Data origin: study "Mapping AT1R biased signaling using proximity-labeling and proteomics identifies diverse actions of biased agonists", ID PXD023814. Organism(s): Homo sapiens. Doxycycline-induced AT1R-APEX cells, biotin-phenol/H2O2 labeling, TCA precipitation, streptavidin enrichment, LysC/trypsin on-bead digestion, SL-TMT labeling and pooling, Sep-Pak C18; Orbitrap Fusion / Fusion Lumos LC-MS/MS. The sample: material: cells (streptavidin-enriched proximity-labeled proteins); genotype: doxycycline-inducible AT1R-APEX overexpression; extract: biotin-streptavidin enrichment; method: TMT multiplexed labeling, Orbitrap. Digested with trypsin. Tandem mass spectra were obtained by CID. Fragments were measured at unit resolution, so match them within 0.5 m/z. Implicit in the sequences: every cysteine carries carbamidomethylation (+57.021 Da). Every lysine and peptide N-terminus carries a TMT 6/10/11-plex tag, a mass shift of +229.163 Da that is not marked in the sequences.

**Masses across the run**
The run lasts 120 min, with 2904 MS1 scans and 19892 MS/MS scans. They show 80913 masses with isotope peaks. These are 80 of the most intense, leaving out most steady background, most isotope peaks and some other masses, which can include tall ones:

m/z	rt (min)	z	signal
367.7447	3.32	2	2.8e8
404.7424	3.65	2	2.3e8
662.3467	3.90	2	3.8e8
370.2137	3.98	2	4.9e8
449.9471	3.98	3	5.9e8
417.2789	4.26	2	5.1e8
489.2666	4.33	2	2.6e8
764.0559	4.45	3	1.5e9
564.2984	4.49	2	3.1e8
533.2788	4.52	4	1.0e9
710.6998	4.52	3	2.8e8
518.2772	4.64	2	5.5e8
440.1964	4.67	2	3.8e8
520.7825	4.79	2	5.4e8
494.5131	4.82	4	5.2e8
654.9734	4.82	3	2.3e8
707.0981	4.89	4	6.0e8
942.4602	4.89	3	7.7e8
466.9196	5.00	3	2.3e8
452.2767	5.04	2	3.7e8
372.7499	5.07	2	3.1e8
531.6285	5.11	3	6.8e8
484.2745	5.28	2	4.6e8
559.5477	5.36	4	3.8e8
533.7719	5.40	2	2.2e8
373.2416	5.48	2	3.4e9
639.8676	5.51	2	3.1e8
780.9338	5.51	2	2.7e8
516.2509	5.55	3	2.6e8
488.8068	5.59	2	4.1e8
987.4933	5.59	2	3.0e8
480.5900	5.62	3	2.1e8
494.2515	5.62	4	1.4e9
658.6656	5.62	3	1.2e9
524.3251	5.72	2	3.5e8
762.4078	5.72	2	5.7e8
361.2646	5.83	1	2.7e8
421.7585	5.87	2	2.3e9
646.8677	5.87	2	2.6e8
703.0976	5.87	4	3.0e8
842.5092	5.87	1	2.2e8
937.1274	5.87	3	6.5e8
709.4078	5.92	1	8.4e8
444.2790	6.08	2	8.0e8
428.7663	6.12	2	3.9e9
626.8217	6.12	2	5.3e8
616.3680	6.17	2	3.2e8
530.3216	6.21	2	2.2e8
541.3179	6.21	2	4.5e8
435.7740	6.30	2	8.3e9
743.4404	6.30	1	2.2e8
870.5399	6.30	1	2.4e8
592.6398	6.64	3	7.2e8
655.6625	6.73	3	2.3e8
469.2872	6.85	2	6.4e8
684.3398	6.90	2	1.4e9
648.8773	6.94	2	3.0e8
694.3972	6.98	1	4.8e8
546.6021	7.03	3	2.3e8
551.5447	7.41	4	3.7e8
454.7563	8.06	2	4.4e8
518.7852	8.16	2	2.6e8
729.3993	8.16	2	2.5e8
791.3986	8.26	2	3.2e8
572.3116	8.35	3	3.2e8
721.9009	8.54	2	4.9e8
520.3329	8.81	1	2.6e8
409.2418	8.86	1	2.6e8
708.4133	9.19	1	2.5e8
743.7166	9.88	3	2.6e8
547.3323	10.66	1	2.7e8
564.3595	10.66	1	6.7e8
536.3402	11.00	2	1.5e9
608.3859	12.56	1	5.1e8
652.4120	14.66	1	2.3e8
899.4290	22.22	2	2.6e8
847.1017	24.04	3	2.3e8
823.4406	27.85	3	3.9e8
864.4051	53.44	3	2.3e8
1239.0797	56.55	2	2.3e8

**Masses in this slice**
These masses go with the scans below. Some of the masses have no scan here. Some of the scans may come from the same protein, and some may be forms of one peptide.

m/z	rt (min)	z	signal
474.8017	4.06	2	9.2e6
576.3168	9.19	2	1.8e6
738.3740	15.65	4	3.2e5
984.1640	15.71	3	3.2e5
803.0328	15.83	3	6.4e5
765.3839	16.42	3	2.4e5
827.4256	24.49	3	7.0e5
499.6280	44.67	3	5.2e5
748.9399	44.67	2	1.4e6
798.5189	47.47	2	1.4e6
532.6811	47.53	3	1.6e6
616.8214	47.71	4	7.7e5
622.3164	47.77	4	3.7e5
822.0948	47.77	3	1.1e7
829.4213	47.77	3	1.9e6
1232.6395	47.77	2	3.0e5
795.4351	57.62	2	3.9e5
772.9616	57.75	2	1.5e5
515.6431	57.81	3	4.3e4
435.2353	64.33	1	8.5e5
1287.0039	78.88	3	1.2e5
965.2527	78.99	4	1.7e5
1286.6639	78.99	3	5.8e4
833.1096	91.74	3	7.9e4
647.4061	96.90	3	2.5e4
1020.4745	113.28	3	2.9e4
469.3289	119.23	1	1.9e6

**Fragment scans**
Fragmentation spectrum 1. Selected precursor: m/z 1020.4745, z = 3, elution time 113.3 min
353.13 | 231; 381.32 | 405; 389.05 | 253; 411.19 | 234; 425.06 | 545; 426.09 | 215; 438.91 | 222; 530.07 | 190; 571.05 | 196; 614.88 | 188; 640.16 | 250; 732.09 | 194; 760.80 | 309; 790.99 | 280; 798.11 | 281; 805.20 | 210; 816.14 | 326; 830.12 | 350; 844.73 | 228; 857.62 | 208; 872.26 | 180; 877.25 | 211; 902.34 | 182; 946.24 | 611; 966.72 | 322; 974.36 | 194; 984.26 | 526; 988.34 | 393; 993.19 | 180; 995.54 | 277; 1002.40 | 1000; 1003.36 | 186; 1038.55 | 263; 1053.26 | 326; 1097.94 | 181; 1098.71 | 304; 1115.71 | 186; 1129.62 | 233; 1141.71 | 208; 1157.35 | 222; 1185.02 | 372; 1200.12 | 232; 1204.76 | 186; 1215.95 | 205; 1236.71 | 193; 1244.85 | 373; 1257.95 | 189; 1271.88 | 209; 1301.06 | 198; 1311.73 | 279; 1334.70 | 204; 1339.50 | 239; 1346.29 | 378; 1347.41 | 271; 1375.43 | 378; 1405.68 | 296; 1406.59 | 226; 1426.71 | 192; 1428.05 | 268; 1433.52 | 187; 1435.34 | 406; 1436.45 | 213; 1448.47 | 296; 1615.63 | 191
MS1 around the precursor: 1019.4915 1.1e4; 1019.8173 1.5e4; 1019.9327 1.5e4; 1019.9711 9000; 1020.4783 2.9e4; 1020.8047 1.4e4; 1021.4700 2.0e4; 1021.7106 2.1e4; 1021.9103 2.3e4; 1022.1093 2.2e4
Ions assigned: no ion series assigned
Proposed peptide: none found

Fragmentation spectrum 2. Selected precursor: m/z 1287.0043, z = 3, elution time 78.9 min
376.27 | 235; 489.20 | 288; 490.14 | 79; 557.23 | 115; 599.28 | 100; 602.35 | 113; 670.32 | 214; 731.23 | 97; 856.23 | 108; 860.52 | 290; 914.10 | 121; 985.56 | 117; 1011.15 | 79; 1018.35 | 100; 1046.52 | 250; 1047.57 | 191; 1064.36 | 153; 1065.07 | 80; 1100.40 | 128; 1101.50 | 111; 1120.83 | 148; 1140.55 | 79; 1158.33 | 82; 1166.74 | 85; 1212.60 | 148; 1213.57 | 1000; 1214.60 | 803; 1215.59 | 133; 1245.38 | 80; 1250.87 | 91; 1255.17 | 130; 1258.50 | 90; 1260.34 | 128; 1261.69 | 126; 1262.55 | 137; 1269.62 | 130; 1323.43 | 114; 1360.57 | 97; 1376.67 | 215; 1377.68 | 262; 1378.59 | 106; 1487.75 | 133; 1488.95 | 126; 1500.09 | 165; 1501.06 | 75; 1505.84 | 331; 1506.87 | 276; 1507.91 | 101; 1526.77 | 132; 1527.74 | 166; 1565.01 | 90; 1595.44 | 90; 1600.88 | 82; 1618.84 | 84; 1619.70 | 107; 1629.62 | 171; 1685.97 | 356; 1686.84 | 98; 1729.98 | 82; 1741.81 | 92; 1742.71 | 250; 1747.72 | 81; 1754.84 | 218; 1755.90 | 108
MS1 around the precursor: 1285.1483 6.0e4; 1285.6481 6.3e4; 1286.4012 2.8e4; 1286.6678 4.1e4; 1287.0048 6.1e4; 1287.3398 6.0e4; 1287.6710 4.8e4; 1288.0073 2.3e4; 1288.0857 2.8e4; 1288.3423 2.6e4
Ions assigned: 376.27 y1, 489.20 y2, 602.35 y3, 731.23 y4, 860.52 y5, 1046.52 y6, 1261.69 y8, 1376.67 y9, 1505.84 y10, 1618.84 y11, 1166.74 y17(2+), 1323.43 y20(2+), 557.23 b3, 670.32 b4, 985.56 b7, 1100.40 b8, 1213.57 b9, 1526.77 b12, 1754.84 b14, 1064.36 b17(2+), 1120.83 b18(2+), 1500.09 b24(2+), 1741.81 b28(2+), 1487.75 y10-H2O, 1619.70 b26-H2O(2+), 490.14 y2 13C, 1047.57 y6 13C, 1101.50 b8 13C, 1214.60 b9 13C, 1506.87 y10 13C, 1755.90 b14 13C
Proposed peptide: LTIIGEEDLPSEEVDQELIEDSQWEEILK as its M+1 isotope
Estimated probability: 0.90
From: 3'(2'),5'-bisphosphate nucleotidase 1 (BPNT1, O95861)

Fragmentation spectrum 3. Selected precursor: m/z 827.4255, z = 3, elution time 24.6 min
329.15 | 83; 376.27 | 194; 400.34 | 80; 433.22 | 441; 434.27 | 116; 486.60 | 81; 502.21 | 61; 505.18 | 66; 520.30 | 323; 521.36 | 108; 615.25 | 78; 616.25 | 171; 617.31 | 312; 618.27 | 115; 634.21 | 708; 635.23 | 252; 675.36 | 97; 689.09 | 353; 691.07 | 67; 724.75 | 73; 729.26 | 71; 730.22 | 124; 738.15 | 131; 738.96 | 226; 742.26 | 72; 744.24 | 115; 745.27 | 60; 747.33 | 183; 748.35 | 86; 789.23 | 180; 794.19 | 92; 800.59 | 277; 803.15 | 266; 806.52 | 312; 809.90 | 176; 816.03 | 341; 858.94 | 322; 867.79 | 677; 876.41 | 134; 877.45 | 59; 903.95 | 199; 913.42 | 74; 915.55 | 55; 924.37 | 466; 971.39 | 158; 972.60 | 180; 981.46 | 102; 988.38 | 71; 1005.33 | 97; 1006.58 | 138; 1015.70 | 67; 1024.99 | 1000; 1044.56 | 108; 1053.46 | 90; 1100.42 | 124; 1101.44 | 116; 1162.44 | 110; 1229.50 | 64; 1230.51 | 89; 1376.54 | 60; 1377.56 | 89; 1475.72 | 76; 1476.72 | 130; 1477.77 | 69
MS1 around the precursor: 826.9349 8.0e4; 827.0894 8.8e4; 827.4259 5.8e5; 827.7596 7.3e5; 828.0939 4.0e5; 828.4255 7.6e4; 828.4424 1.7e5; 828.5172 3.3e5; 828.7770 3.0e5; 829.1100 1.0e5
Ions assigned: 376.27 y1, 433.22 y2, 520.30 y3, 634.21 y4, 747.33 y5, 876.41 y6, 1005.33 y7, 691.07 y10(2+), 329.15 b1, 400.34 b2, 744.24 b6, 971.39 b9, 1100.42 b10, 1229.50 b11, 1376.54 b12, 689.09 b12(2+), 1475.72 b13, 738.15 b13(2+), 867.79 b15(2+), 924.37 b16(2+), 981.46 b17(2+), 1024.99 b18(2+), 1053.46 b19(2+), 502.21 y3-H2O, 616.25 y4-H2O, 617.31 y4-NH3, 988.38 y7-NH3, 803.15 b14(2+) or y12-H2O(2+), 434.27 y2 13C, 521.36 y3 13C, 618.27 y4-NH3 13C, 635.23 y4 13C, 745.27 b6 13C, 748.35 y5 13C, 877.45 y6 13C
Proposed peptide: VAGTGEGGLEEM(ox)VEELNSGK
Estimated probability: 0.99
From: Drebrin-like protein (DBNL, Q9UJU6)

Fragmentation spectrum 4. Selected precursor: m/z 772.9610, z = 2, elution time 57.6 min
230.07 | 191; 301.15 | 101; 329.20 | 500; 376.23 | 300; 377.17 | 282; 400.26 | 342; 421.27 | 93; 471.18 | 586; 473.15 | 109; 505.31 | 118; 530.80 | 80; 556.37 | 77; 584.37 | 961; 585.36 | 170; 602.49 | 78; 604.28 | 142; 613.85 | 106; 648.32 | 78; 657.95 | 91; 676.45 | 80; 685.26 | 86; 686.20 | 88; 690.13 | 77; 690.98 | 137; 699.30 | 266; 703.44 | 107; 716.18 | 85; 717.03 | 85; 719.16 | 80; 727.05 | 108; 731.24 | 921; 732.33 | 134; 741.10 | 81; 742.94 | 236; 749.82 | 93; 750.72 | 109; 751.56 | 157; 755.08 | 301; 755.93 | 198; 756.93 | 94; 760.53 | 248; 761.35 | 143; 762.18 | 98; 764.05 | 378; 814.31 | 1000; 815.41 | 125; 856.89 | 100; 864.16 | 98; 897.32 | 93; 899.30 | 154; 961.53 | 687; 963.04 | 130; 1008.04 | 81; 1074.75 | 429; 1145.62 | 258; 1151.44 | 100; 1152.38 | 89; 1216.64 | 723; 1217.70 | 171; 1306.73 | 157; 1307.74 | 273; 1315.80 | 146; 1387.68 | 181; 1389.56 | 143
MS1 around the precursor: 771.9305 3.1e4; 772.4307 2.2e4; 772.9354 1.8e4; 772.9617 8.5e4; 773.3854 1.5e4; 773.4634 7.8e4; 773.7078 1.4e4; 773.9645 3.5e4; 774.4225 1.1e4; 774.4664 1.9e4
Ions assigned: 377.17 y4, 814.31 y8, 961.53 y9, 1074.75 y10, 1145.62 y11, 1216.64 y12, 329.20 b1, 400.26 b2, 471.18 b3, 584.37 b4, 731.24 b5, 301.15 a1, 556.37 a4, 703.44 a5, 764.05 prec-H2O(2+), 585.36 b4 13C, 732.33 b5 13C, 815.41 y8 13C, 1217.70 y12 13C
Proposed peptide: VAALFPALRPGGF
Estimated probability: 0.99
From: Sequestosome-1 (SQSTM1, Q13501)

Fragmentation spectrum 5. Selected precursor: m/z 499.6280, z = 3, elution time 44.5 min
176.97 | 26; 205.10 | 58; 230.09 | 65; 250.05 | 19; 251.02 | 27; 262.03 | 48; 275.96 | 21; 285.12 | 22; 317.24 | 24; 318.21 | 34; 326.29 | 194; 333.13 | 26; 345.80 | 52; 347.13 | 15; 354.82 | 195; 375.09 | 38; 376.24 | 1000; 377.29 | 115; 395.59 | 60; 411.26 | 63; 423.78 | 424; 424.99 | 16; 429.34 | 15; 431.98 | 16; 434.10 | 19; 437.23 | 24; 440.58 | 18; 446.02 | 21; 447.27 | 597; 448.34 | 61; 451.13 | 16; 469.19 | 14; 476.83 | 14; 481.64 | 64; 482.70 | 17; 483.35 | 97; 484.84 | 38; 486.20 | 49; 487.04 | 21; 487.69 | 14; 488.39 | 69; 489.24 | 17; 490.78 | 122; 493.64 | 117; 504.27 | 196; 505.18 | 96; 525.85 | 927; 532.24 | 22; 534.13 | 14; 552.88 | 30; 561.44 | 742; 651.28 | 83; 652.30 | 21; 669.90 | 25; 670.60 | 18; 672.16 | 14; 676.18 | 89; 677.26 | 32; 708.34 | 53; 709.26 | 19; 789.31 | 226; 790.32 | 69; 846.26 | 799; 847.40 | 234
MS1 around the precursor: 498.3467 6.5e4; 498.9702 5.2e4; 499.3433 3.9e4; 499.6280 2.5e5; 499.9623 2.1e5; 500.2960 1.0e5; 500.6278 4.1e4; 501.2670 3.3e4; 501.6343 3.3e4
Ions assigned: 376.24 y1, 447.27 y2, 504.27 y3, 651.28 y4, 326.29 y4(2+), 708.34 y5, 354.82 y5(2+), 411.26 y6(2+), 676.18 b4, 789.31 b5, 846.26 b6, 423.78 b6(2+), 525.85 b8(2+), 561.44 b9(2+), 333.13 a1, 493.64 prec-H2O(3+), 377.29 y1 13C, 448.34 y2 13C, 652.30 y4 13C, 677.26 b4 13C, 709.26 y5 13C, 790.32 b5 13C, 847.40 b6 13C
Proposed peptide: MFPALGFGAK
Estimated probability: 0.99
From: Copine-8 (CPNE8, Q86YQ8) (or a close relative)

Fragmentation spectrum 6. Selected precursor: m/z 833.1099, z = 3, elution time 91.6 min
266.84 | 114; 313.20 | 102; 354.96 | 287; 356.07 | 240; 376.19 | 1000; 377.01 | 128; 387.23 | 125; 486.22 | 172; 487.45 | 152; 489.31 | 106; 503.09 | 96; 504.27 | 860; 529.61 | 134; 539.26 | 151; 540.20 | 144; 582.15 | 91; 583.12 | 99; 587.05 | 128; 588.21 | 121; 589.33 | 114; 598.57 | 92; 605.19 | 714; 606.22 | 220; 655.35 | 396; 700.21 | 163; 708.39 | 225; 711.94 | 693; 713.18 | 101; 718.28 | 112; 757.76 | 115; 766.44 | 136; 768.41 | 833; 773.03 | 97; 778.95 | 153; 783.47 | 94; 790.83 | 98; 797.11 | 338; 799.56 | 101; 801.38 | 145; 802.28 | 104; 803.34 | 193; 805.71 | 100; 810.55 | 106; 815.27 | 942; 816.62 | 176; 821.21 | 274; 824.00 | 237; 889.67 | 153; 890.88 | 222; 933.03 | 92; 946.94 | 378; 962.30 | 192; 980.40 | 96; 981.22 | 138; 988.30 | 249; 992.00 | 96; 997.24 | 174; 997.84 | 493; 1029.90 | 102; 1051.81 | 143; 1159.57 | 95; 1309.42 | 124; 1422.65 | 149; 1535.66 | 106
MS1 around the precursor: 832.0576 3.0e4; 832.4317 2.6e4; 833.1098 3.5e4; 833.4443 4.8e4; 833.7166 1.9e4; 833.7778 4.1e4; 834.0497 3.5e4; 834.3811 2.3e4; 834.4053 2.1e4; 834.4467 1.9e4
Ions assigned: 376.19 y1, 504.27 y2, 605.19 y3, 718.28 y4, 766.44 b4, 980.40 b6, 1309.42 b9, 655.35 b9(2+), 1422.65 b10, 711.94 b10(2+), 1535.66 b11, 768.41 b11(2+), 946.94 b14(2+), 997.84 b15(2+), 486.22 y2-H2O, 824.00 b12-H2O(2+), 962.30 y6 or b6-H2O, 606.22 y3 13C
Proposed peptide: FYPEDVAEELIQ(deam)DITQK
Estimated probability: 0.98
From: Ezrin (EZR, P15311)

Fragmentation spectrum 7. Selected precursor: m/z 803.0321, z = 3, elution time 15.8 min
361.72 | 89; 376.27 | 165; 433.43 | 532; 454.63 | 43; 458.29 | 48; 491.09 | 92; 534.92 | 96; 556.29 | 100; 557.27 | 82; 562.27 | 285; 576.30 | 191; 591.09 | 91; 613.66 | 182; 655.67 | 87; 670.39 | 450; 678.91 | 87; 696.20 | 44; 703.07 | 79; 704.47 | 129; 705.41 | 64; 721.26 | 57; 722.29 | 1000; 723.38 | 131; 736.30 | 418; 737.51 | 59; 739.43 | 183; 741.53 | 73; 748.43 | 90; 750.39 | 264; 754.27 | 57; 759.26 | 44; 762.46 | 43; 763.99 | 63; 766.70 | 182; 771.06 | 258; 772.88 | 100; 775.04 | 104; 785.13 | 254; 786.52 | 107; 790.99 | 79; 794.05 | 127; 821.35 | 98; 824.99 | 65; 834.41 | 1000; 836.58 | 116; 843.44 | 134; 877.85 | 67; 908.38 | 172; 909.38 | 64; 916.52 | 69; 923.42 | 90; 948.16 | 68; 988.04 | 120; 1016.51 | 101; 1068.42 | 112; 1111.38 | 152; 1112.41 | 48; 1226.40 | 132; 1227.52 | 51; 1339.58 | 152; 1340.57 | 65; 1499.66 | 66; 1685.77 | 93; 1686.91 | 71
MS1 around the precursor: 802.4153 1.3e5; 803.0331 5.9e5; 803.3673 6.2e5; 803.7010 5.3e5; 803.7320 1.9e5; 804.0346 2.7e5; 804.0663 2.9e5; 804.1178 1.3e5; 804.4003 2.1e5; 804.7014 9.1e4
Ions assigned: 376.27 y1, 433.43 y2, 562.27 y3, 722.29 y4, 361.72 y4(2+), 821.35 y5, 908.38 y6, 454.63 y6(2+), 1068.42 y7, 534.92 y7(2+), 591.09 y8(2+), 836.58 y12(2+), 916.52 y13(2+), 576.30 b3, 736.30 b4, 1111.38 b7, 556.29 b7(2+), 1226.40 b8, 613.66 b8(2+), 1339.58 b9, 670.39 b9(2+), 1499.66 b10, 750.39 b10(2+), 794.05 b11(2+), 1685.77 b12, 843.44 b12(2+), 923.42 b13(2+), 988.04 b14(2+), 1016.51 b15(2+), 721.26 y10-H2O(2+), 834.41 b12-H2O(2+), 723.38 y4 13C, 909.38 y6 13C, 1112.41 b7 13C, 1227.52 b8 13C, 1340.57 b9 13C, 1686.91 b12 13C
Proposed peptide: CSVCPDYDLCSVCEGK
Estimated probability: 0.99
From: Sequestosome-1 (SQSTM1, Q13501)

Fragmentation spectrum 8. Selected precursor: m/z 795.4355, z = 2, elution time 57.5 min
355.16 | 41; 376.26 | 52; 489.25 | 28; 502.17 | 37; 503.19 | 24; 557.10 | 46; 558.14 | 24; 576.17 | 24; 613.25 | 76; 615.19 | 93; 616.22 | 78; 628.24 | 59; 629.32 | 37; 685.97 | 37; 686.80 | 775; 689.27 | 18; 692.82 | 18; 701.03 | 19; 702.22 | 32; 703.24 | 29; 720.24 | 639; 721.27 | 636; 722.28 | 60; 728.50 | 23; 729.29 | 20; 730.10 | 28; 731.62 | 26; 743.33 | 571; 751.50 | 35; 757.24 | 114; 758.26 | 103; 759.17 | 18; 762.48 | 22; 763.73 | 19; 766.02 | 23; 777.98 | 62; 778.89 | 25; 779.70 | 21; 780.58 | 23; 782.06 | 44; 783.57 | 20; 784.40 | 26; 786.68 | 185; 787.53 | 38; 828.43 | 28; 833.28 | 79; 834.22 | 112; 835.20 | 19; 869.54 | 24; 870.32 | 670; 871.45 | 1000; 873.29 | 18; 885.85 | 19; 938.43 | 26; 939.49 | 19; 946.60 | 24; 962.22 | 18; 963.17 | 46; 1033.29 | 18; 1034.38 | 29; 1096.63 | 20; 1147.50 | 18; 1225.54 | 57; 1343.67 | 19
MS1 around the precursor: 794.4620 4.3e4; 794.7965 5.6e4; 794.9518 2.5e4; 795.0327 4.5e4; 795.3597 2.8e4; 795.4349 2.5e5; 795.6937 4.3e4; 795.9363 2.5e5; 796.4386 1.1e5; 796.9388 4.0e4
Ions assigned: 720.24 y6, 833.28 y7, 557.10 b3, 628.24 b4, 757.24 b5, 870.32 b6, 702.22 y6-H2O
Proposed peptide: DVLAEIPEQFLS
Estimated probability: 0.70
From: Copine-8 (CPNE8, Q86YQ8), if the peptide is right

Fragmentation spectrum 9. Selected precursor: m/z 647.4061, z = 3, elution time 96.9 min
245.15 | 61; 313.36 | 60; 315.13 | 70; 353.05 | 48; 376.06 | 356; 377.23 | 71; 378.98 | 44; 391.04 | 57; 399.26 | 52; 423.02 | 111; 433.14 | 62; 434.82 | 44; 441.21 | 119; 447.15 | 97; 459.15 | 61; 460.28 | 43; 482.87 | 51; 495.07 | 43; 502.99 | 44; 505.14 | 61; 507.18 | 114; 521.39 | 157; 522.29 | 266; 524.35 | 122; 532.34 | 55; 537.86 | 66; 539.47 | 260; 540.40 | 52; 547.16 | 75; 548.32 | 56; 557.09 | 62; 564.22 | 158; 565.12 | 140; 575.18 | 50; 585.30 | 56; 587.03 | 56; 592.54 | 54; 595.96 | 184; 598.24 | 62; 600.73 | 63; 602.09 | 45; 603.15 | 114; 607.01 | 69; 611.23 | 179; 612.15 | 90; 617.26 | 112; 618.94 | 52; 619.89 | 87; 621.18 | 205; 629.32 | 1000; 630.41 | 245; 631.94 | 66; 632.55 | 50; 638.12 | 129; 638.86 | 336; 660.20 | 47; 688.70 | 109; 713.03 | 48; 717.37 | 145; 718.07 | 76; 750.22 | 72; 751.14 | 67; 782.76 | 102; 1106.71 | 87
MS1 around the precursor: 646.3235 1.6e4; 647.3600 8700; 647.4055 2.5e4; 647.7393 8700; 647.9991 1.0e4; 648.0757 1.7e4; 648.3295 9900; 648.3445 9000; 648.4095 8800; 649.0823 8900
Ions assigned: 376.06 y1, 507.18 y2, 564.22 y3, 621.18 y4, 750.22 y5, 524.35 y8(2+), 447.15 b7(2+), 482.87 b8(2+), 539.47 b9(2+), 595.96 b10(2+), 688.70 b12(2+), 717.37 b13(2+), 782.76 b14(2+), 547.16 y3-NH3, 603.15 y4-H2O, 377.23 y1 13C
Proposed peptide: APVLVALALIEGGMK
Estimated probability: 0.90
From: Protein tyrosine phosphatase type IVA 1 (PTP4A1, Q93096)

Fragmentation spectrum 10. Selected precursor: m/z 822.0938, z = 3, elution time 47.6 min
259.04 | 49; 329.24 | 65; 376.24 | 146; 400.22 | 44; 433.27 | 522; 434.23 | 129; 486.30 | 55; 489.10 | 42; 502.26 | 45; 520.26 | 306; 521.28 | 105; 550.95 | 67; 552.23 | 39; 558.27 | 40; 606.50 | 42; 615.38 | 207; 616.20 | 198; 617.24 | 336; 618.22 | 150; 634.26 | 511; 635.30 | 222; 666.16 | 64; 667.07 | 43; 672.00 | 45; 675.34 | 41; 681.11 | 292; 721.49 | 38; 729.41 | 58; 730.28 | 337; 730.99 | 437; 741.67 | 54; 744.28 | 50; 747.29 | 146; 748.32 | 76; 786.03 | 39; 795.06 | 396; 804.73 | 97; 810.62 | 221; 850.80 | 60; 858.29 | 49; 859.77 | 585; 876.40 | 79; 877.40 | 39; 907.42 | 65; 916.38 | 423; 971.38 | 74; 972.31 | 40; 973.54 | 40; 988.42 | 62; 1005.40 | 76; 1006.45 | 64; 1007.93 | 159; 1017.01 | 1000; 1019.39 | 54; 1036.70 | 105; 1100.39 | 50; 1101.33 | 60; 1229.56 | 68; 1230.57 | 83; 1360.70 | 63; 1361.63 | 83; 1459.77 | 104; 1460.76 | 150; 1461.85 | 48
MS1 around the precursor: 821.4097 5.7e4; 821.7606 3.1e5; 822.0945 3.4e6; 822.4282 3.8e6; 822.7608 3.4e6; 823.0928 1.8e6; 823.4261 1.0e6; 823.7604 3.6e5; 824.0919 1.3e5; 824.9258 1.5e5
Relative to scan 3, the neutral mass is about 16.00 Da lighter. Recurring here: scan 3's b9, b11, y1, y2, y3, y4, y6 and y7. Moved by the same mass, divided by the ion's charge: scan 3's b12 to 1360.70, b12(2+) to 681.11, b13 to 1459.77, b13(2+) to 730.28, b15(2+) to 859.77.
Ions assigned: 376.24 y1, 433.27 y2, 520.26 y3, 634.26 y4, 876.40 y6, 1005.40 y7, 329.24 b1, 400.22 b2, 558.27 b4, 615.38 b5, 744.28 b6, 971.38 b9, 550.95 b10(2+), 1229.56 b11, 1360.70 b12, 681.11 b12(2+), 1459.77 b13, 730.28 b13(2+), 795.06 b14(2+), 859.77 b15(2+), 916.38 b16(2+), 502.26 y3-H2O, 729.41 y5-H2O, 988.42 y7-NH3, 721.49 b13-H2O(2+), 786.03 b14-H2O(2+), 747.29 y11(2+) or y5, 1007.93 b18-H2O(2+) or b18-NH3(2+), 434.23 y2 13C, 521.28 y3 13C, 635.30 y4 13C, 877.40 y6 13C, 972.31 b9 13C
Proposed peptide: VAGTGEGGLEEMVEELNSGK
Estimated probability: 0.99
From: Drebrin-like protein (DBNL, Q9UJU6)

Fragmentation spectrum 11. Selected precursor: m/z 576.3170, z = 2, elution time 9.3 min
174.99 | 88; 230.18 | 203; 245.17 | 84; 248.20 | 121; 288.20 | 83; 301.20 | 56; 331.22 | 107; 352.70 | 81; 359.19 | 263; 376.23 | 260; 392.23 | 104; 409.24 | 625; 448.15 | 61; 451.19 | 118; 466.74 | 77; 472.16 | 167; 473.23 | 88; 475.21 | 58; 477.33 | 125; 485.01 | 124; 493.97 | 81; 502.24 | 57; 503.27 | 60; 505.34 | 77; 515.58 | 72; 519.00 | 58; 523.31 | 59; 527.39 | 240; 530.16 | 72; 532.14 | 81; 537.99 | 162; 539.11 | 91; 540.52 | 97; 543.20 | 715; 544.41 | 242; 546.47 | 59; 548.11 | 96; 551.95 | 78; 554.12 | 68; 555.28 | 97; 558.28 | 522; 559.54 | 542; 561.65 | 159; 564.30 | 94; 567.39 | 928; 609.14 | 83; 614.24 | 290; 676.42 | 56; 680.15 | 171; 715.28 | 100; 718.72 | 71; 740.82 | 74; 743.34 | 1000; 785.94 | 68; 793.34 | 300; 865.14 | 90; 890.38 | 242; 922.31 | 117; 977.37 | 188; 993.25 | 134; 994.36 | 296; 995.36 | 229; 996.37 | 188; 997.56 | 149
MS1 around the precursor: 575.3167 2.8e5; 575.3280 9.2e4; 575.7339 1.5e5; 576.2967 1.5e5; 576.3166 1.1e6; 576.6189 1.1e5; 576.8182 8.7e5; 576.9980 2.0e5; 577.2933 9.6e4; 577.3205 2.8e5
Ions assigned: 174.99 y1, 409.24 y3, 609.14 y5, 680.15 y6, 793.34 y7, 359.19 b1, 472.16 b2, 543.20 b3, 614.24 b4, 743.34 b5, 890.38 b6, 977.37 b7, 715.28 a5, 567.39 prec-H2O(2+)
Proposed peptide: ELAAEFSR
Estimated probability: 0.99
From: Receptor tyrosine-protein kinase erbB-4 (ERBB4, Q15303)

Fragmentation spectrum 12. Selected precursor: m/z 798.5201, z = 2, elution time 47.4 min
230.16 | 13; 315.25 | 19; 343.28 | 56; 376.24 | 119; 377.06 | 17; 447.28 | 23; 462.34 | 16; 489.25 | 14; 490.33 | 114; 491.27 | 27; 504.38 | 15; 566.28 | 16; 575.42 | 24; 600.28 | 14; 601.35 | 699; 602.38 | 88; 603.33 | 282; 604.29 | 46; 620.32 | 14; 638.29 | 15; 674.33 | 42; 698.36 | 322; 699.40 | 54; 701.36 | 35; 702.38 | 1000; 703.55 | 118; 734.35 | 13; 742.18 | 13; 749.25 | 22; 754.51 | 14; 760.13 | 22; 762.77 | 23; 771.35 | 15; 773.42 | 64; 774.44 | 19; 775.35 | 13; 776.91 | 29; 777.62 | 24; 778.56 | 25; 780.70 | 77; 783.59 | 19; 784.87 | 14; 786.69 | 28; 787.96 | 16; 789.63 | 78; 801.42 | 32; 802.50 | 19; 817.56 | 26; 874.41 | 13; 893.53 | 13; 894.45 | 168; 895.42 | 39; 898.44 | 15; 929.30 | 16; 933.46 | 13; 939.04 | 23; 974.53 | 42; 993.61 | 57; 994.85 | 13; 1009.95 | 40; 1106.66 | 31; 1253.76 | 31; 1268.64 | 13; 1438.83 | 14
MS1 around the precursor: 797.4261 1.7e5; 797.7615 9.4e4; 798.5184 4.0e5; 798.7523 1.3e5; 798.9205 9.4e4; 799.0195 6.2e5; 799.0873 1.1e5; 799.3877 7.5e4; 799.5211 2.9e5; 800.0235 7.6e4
Ions assigned: 376.24 y1, 601.35 y3, 698.36 y4, 894.45 y6, 993.61 y7, 1106.66 y8, 1253.76 y9, 343.28 b1, 490.33 b2, 603.33 b3, 702.38 b4, 801.42 b5, 778.56 y5-NH3, 575.42 a3, 674.33 a4, 773.42 a5, 789.63 prec-H2O(2+), 377.06 y1 13C, 491.27 b2 13C, 602.38 y3 13C, 604.29 b3 13C, 699.40 y4 13C, 703.55 b4 13C, 802.50 b5 13C, 895.42 y6 13C
Proposed peptide: LFLVVPPPQK
Estimated probability: 0.99
From: NHS-like protein 1 (NHSL1, Q5SYE7)

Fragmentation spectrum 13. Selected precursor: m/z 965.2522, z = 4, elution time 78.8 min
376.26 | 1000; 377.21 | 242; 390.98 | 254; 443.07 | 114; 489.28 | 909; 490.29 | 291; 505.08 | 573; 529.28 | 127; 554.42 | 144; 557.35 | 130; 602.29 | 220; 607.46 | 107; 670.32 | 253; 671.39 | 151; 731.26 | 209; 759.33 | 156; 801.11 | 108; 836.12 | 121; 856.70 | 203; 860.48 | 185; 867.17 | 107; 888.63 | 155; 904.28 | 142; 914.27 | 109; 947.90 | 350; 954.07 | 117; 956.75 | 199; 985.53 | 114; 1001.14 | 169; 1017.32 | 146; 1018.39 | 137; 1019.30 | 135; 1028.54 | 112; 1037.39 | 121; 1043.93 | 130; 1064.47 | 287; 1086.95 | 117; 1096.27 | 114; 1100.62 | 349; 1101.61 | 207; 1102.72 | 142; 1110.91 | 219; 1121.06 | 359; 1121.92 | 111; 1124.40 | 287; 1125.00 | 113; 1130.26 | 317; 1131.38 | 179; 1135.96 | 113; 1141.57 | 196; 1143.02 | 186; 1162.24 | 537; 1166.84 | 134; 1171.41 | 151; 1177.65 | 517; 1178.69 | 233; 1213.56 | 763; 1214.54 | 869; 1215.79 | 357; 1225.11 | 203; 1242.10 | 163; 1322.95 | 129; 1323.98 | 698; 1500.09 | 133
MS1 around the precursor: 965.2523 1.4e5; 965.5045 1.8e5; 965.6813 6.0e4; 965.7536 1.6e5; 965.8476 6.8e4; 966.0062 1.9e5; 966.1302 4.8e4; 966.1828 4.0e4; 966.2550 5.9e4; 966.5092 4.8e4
Ions assigned: 376.26 y1, 489.28 y2, 602.29 y3, 731.26 y4, 860.48 y5, 1322.95 y20(2+), 557.35 b3, 670.32 b4, 985.53 b7, 1100.62 b8, 1213.56 b9, 1121.06 b18(2+), 1500.09 b24(2+), 529.28 a3, 377.21 y1 13C, 490.29 y2 13C, 1101.61 b8 13C
Proposed peptide: LTIIGEEDLPSEEVDQELIEDSQWEEILK
Estimated probability: 0.90
From: 3'(2'),5'-bisphosphate nucleotidase 1 (BPNT1, O95861)

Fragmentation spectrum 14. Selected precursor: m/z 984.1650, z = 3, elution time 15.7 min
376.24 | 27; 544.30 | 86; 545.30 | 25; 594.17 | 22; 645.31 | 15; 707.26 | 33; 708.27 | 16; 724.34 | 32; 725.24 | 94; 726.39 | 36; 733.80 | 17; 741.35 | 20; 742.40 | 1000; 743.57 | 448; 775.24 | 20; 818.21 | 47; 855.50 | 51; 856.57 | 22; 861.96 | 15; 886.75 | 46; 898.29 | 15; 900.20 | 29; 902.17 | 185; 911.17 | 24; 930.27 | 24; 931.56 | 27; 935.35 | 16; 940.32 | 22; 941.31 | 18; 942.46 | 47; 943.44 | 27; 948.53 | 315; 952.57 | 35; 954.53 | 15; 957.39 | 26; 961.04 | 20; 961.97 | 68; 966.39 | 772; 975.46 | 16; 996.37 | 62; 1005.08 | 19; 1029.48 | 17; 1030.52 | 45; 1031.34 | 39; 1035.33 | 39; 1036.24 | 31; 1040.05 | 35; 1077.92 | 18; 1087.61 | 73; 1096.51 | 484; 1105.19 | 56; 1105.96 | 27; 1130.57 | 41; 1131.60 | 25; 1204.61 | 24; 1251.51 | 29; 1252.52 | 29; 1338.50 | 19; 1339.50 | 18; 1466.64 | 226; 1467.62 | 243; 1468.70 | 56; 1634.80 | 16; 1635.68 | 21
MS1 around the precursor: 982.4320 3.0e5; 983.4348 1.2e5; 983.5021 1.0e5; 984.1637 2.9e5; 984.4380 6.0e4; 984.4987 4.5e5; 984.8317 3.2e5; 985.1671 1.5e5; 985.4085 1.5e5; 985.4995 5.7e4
Ions assigned: 376.24 y1, 544.30 y3, 645.31 y4, 742.40 y5, 855.50 y6, 942.46 y7, 1130.57 y9, 1035.33 b7, 1251.51 b9, 1338.50 b10, 1466.64 b11, 1105.19 b19(2+), 724.34 y5-H2O, 1467.62 y13-NH3, 902.17 b15-H2O(2+), 952.57 b16-H2O(2+), 725.24 y5-NH3 or b11-H2O(2+), 545.30 y3 13C, 743.57 y5 13C, 856.57 y6 13C, 943.44 y7 13C, 1036.24 b7 13C, 1131.60 y9 13C, 1339.50 b10 13C, 1468.70 y13-NH3 13C
Proposed peptide: NSTNEMESESQPASVTSSLPTPAK
Estimated probability: 0.99
From: NHS-like protein 1 (NHSL1, Q5SYE7)

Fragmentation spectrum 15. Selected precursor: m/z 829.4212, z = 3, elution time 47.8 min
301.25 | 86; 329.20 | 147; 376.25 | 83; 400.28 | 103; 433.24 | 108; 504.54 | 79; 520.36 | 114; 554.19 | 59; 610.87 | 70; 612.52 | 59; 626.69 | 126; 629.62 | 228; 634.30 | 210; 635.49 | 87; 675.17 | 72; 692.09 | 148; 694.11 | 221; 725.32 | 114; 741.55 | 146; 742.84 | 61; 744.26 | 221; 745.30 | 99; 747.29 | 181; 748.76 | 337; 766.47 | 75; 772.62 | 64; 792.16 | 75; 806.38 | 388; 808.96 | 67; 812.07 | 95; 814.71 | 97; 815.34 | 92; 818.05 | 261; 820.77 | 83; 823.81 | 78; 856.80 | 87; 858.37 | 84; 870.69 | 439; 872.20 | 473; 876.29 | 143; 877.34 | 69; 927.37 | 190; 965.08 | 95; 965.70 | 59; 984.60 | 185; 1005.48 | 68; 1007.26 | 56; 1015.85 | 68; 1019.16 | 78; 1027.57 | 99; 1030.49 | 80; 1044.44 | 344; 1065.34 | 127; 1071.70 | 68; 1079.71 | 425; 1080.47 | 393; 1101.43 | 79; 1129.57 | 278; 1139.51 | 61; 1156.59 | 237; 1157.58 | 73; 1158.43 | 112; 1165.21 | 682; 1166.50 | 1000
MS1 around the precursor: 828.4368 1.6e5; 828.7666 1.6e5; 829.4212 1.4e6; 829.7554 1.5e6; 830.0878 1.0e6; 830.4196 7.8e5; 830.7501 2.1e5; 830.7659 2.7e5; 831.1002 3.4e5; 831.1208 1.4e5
Compared with scan 10, this peptide measures about 21.98 Da heavier. Recurring here: that scan's b1, b2, b6, y1, y2, y3, y4 and y6. Moved by the same mass, divided by the ion's charge: scan 10's b14(2+) to 806.38, b15(2+) to 870.69.
Ions assigned: 376.25 y1, 433.24 y2, 520.36 y3, 634.30 y4, 747.29 y5, 876.29 y6, 694.11 y10(2+), 814.71 y12(2+), 872.20 y14(2+), 965.08 y16(2+), 1044.44 y18(2+), 1079.71 y19(2+), 329.20 b1, 400.28 b2, 744.26 b6, 858.37 b8, 806.38 b14(2+), 870.69 b15(2+), 301.25 a1, 927.37 y15-H2O(2+) or b16(2+), 1027.57 b18(2+) or y7, 635.49 y4 13C, 745.30 b6 13C, 877.34 y6 13C
Proposed peptide: VAGTGEGGLEEMVEELNSGK with a sodium ion in place of a proton (+21.982 Da) (unlocalised)
Estimated probability: 0.90
From: Drebrin-like protein (DBNL, Q9UJU6)

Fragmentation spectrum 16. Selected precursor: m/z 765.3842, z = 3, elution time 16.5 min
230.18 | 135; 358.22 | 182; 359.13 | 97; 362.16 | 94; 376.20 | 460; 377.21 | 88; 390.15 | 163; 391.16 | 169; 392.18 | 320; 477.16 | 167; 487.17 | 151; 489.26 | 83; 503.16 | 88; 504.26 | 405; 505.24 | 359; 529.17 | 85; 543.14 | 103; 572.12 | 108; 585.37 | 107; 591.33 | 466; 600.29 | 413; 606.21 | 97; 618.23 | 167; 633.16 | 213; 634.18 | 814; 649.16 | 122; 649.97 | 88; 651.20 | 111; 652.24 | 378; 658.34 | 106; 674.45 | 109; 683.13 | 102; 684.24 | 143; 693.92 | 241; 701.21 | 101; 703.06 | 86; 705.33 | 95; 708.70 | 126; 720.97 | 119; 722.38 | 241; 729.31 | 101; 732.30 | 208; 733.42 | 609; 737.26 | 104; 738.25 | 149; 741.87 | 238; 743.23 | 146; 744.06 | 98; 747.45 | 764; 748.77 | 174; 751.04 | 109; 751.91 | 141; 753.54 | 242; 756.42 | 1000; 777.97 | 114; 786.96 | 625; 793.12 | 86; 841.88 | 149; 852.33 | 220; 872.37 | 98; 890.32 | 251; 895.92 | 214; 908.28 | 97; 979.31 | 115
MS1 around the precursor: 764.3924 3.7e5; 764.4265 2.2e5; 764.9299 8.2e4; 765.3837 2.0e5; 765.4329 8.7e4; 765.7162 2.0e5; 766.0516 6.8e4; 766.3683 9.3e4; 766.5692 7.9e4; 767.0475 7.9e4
Ions assigned: 376.20 y1, 504.26 y2, 591.33 y3, 722.38 y4, 908.28 y6, 979.31 y7, 703.06 y12(2+), 890.32 b7, 658.34 b12(2+), 786.96 b15(2+), 852.33 b16(2+), 895.92 b17(2+), 358.22 y1-H2O, 705.33 y4-NH3, 872.37 b7-H2O, 777.97 b15-H2O(2+), 693.92 b13(2+) or y12-H2O(2+), 377.21 y1 13C
Proposed peptide: EANN(deam)GSSPAGSLADAMSQK
Estimated probability: 0.80
Other contenders: EAN(deam)NGSSPAGSLADAMSQK [0.15]
The doubt is over which residue is modified.
From: Signal transducer and activator of transcription 5B (STAT5B, P51692)

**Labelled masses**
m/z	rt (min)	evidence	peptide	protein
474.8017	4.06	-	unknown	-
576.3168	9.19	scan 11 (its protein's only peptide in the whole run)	ELAAEFSR	ERBB4 (rests on one peptide)
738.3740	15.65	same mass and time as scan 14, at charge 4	NSTNEMESESQPASVTSSLPTPAK	NHSL1
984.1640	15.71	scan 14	NSTNEMESESQPASVTSSLPTPAK	NHSL1
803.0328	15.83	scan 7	CSVCPDYDLCSVCEGK	SQSTM1
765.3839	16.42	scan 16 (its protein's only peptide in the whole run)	EANN(deam)GSSPAGSLADAMSQK (site uncertain)	STAT5B (rests on one peptide)
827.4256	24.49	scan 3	VAGTGEGGLEEM(ox)VEELNSGK	DBNL
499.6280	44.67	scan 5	MFPALGFGAK	CPNE8 (or a close relative)
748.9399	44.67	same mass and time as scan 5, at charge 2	MFPALGFGAK	CPNE8 (or a close relative)
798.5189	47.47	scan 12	LFLVVPPPQK	NHSL1
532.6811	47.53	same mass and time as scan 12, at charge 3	LFLVVPPPQK	NHSL1
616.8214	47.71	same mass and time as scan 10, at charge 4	VAGTGEGGLEEMVEELNSGK	DBNL
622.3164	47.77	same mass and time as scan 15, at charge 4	VAGTGEGGLEEMVEELNSGK with a sodium ion in place of a proton (+21.982 Da) (unlocalised)	DBNL
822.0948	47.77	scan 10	VAGTGEGGLEEMVEELNSGK	DBNL
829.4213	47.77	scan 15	VAGTGEGGLEEMVEELNSGK with a sodium ion in place of a proton (+21.982 Da); the site is not settled	DBNL
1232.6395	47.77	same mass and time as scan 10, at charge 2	VAGTGEGGLEEMVEELNSGK	DBNL
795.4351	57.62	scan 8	DVLAEIPEQFLS (uncertain)	CPNE8, if the peptide is right
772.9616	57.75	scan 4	VAALFPALRPGGF	SQSTM1
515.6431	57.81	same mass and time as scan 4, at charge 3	VAALFPALRPGGF	SQSTM1
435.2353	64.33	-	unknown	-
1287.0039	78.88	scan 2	LTIIGEEDLPSEEVDQELIEDSQWEEILK as its M+1 isotope	BPNT1
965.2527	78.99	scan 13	LTIIGEEDLPSEEVDQELIEDSQWEEILK	BPNT1
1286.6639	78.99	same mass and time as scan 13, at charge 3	LTIIGEEDLPSEEVDQELIEDSQWEEILK	BPNT1
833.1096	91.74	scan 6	FYPEDVAEELIQ(deam)DITQK	EZR
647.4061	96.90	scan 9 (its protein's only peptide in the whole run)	APVLVALALIEGGMK	PTP4A1 (rests on one peptide)
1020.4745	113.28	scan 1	unknown	-
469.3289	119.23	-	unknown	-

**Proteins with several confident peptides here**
- Scans 4 and 7: 2 peptides of Sequestosome-1 (SQSTM1, Q13501). These scans cover residues 51-63 and 142-157 of its 440 residues.
- Scans 12 and 14: 2 peptides of NHS-like protein 1 (NHSL1, Q5SYE7). These scans cover residues 1124-1147 and 1205-1214 of its 1610 residues.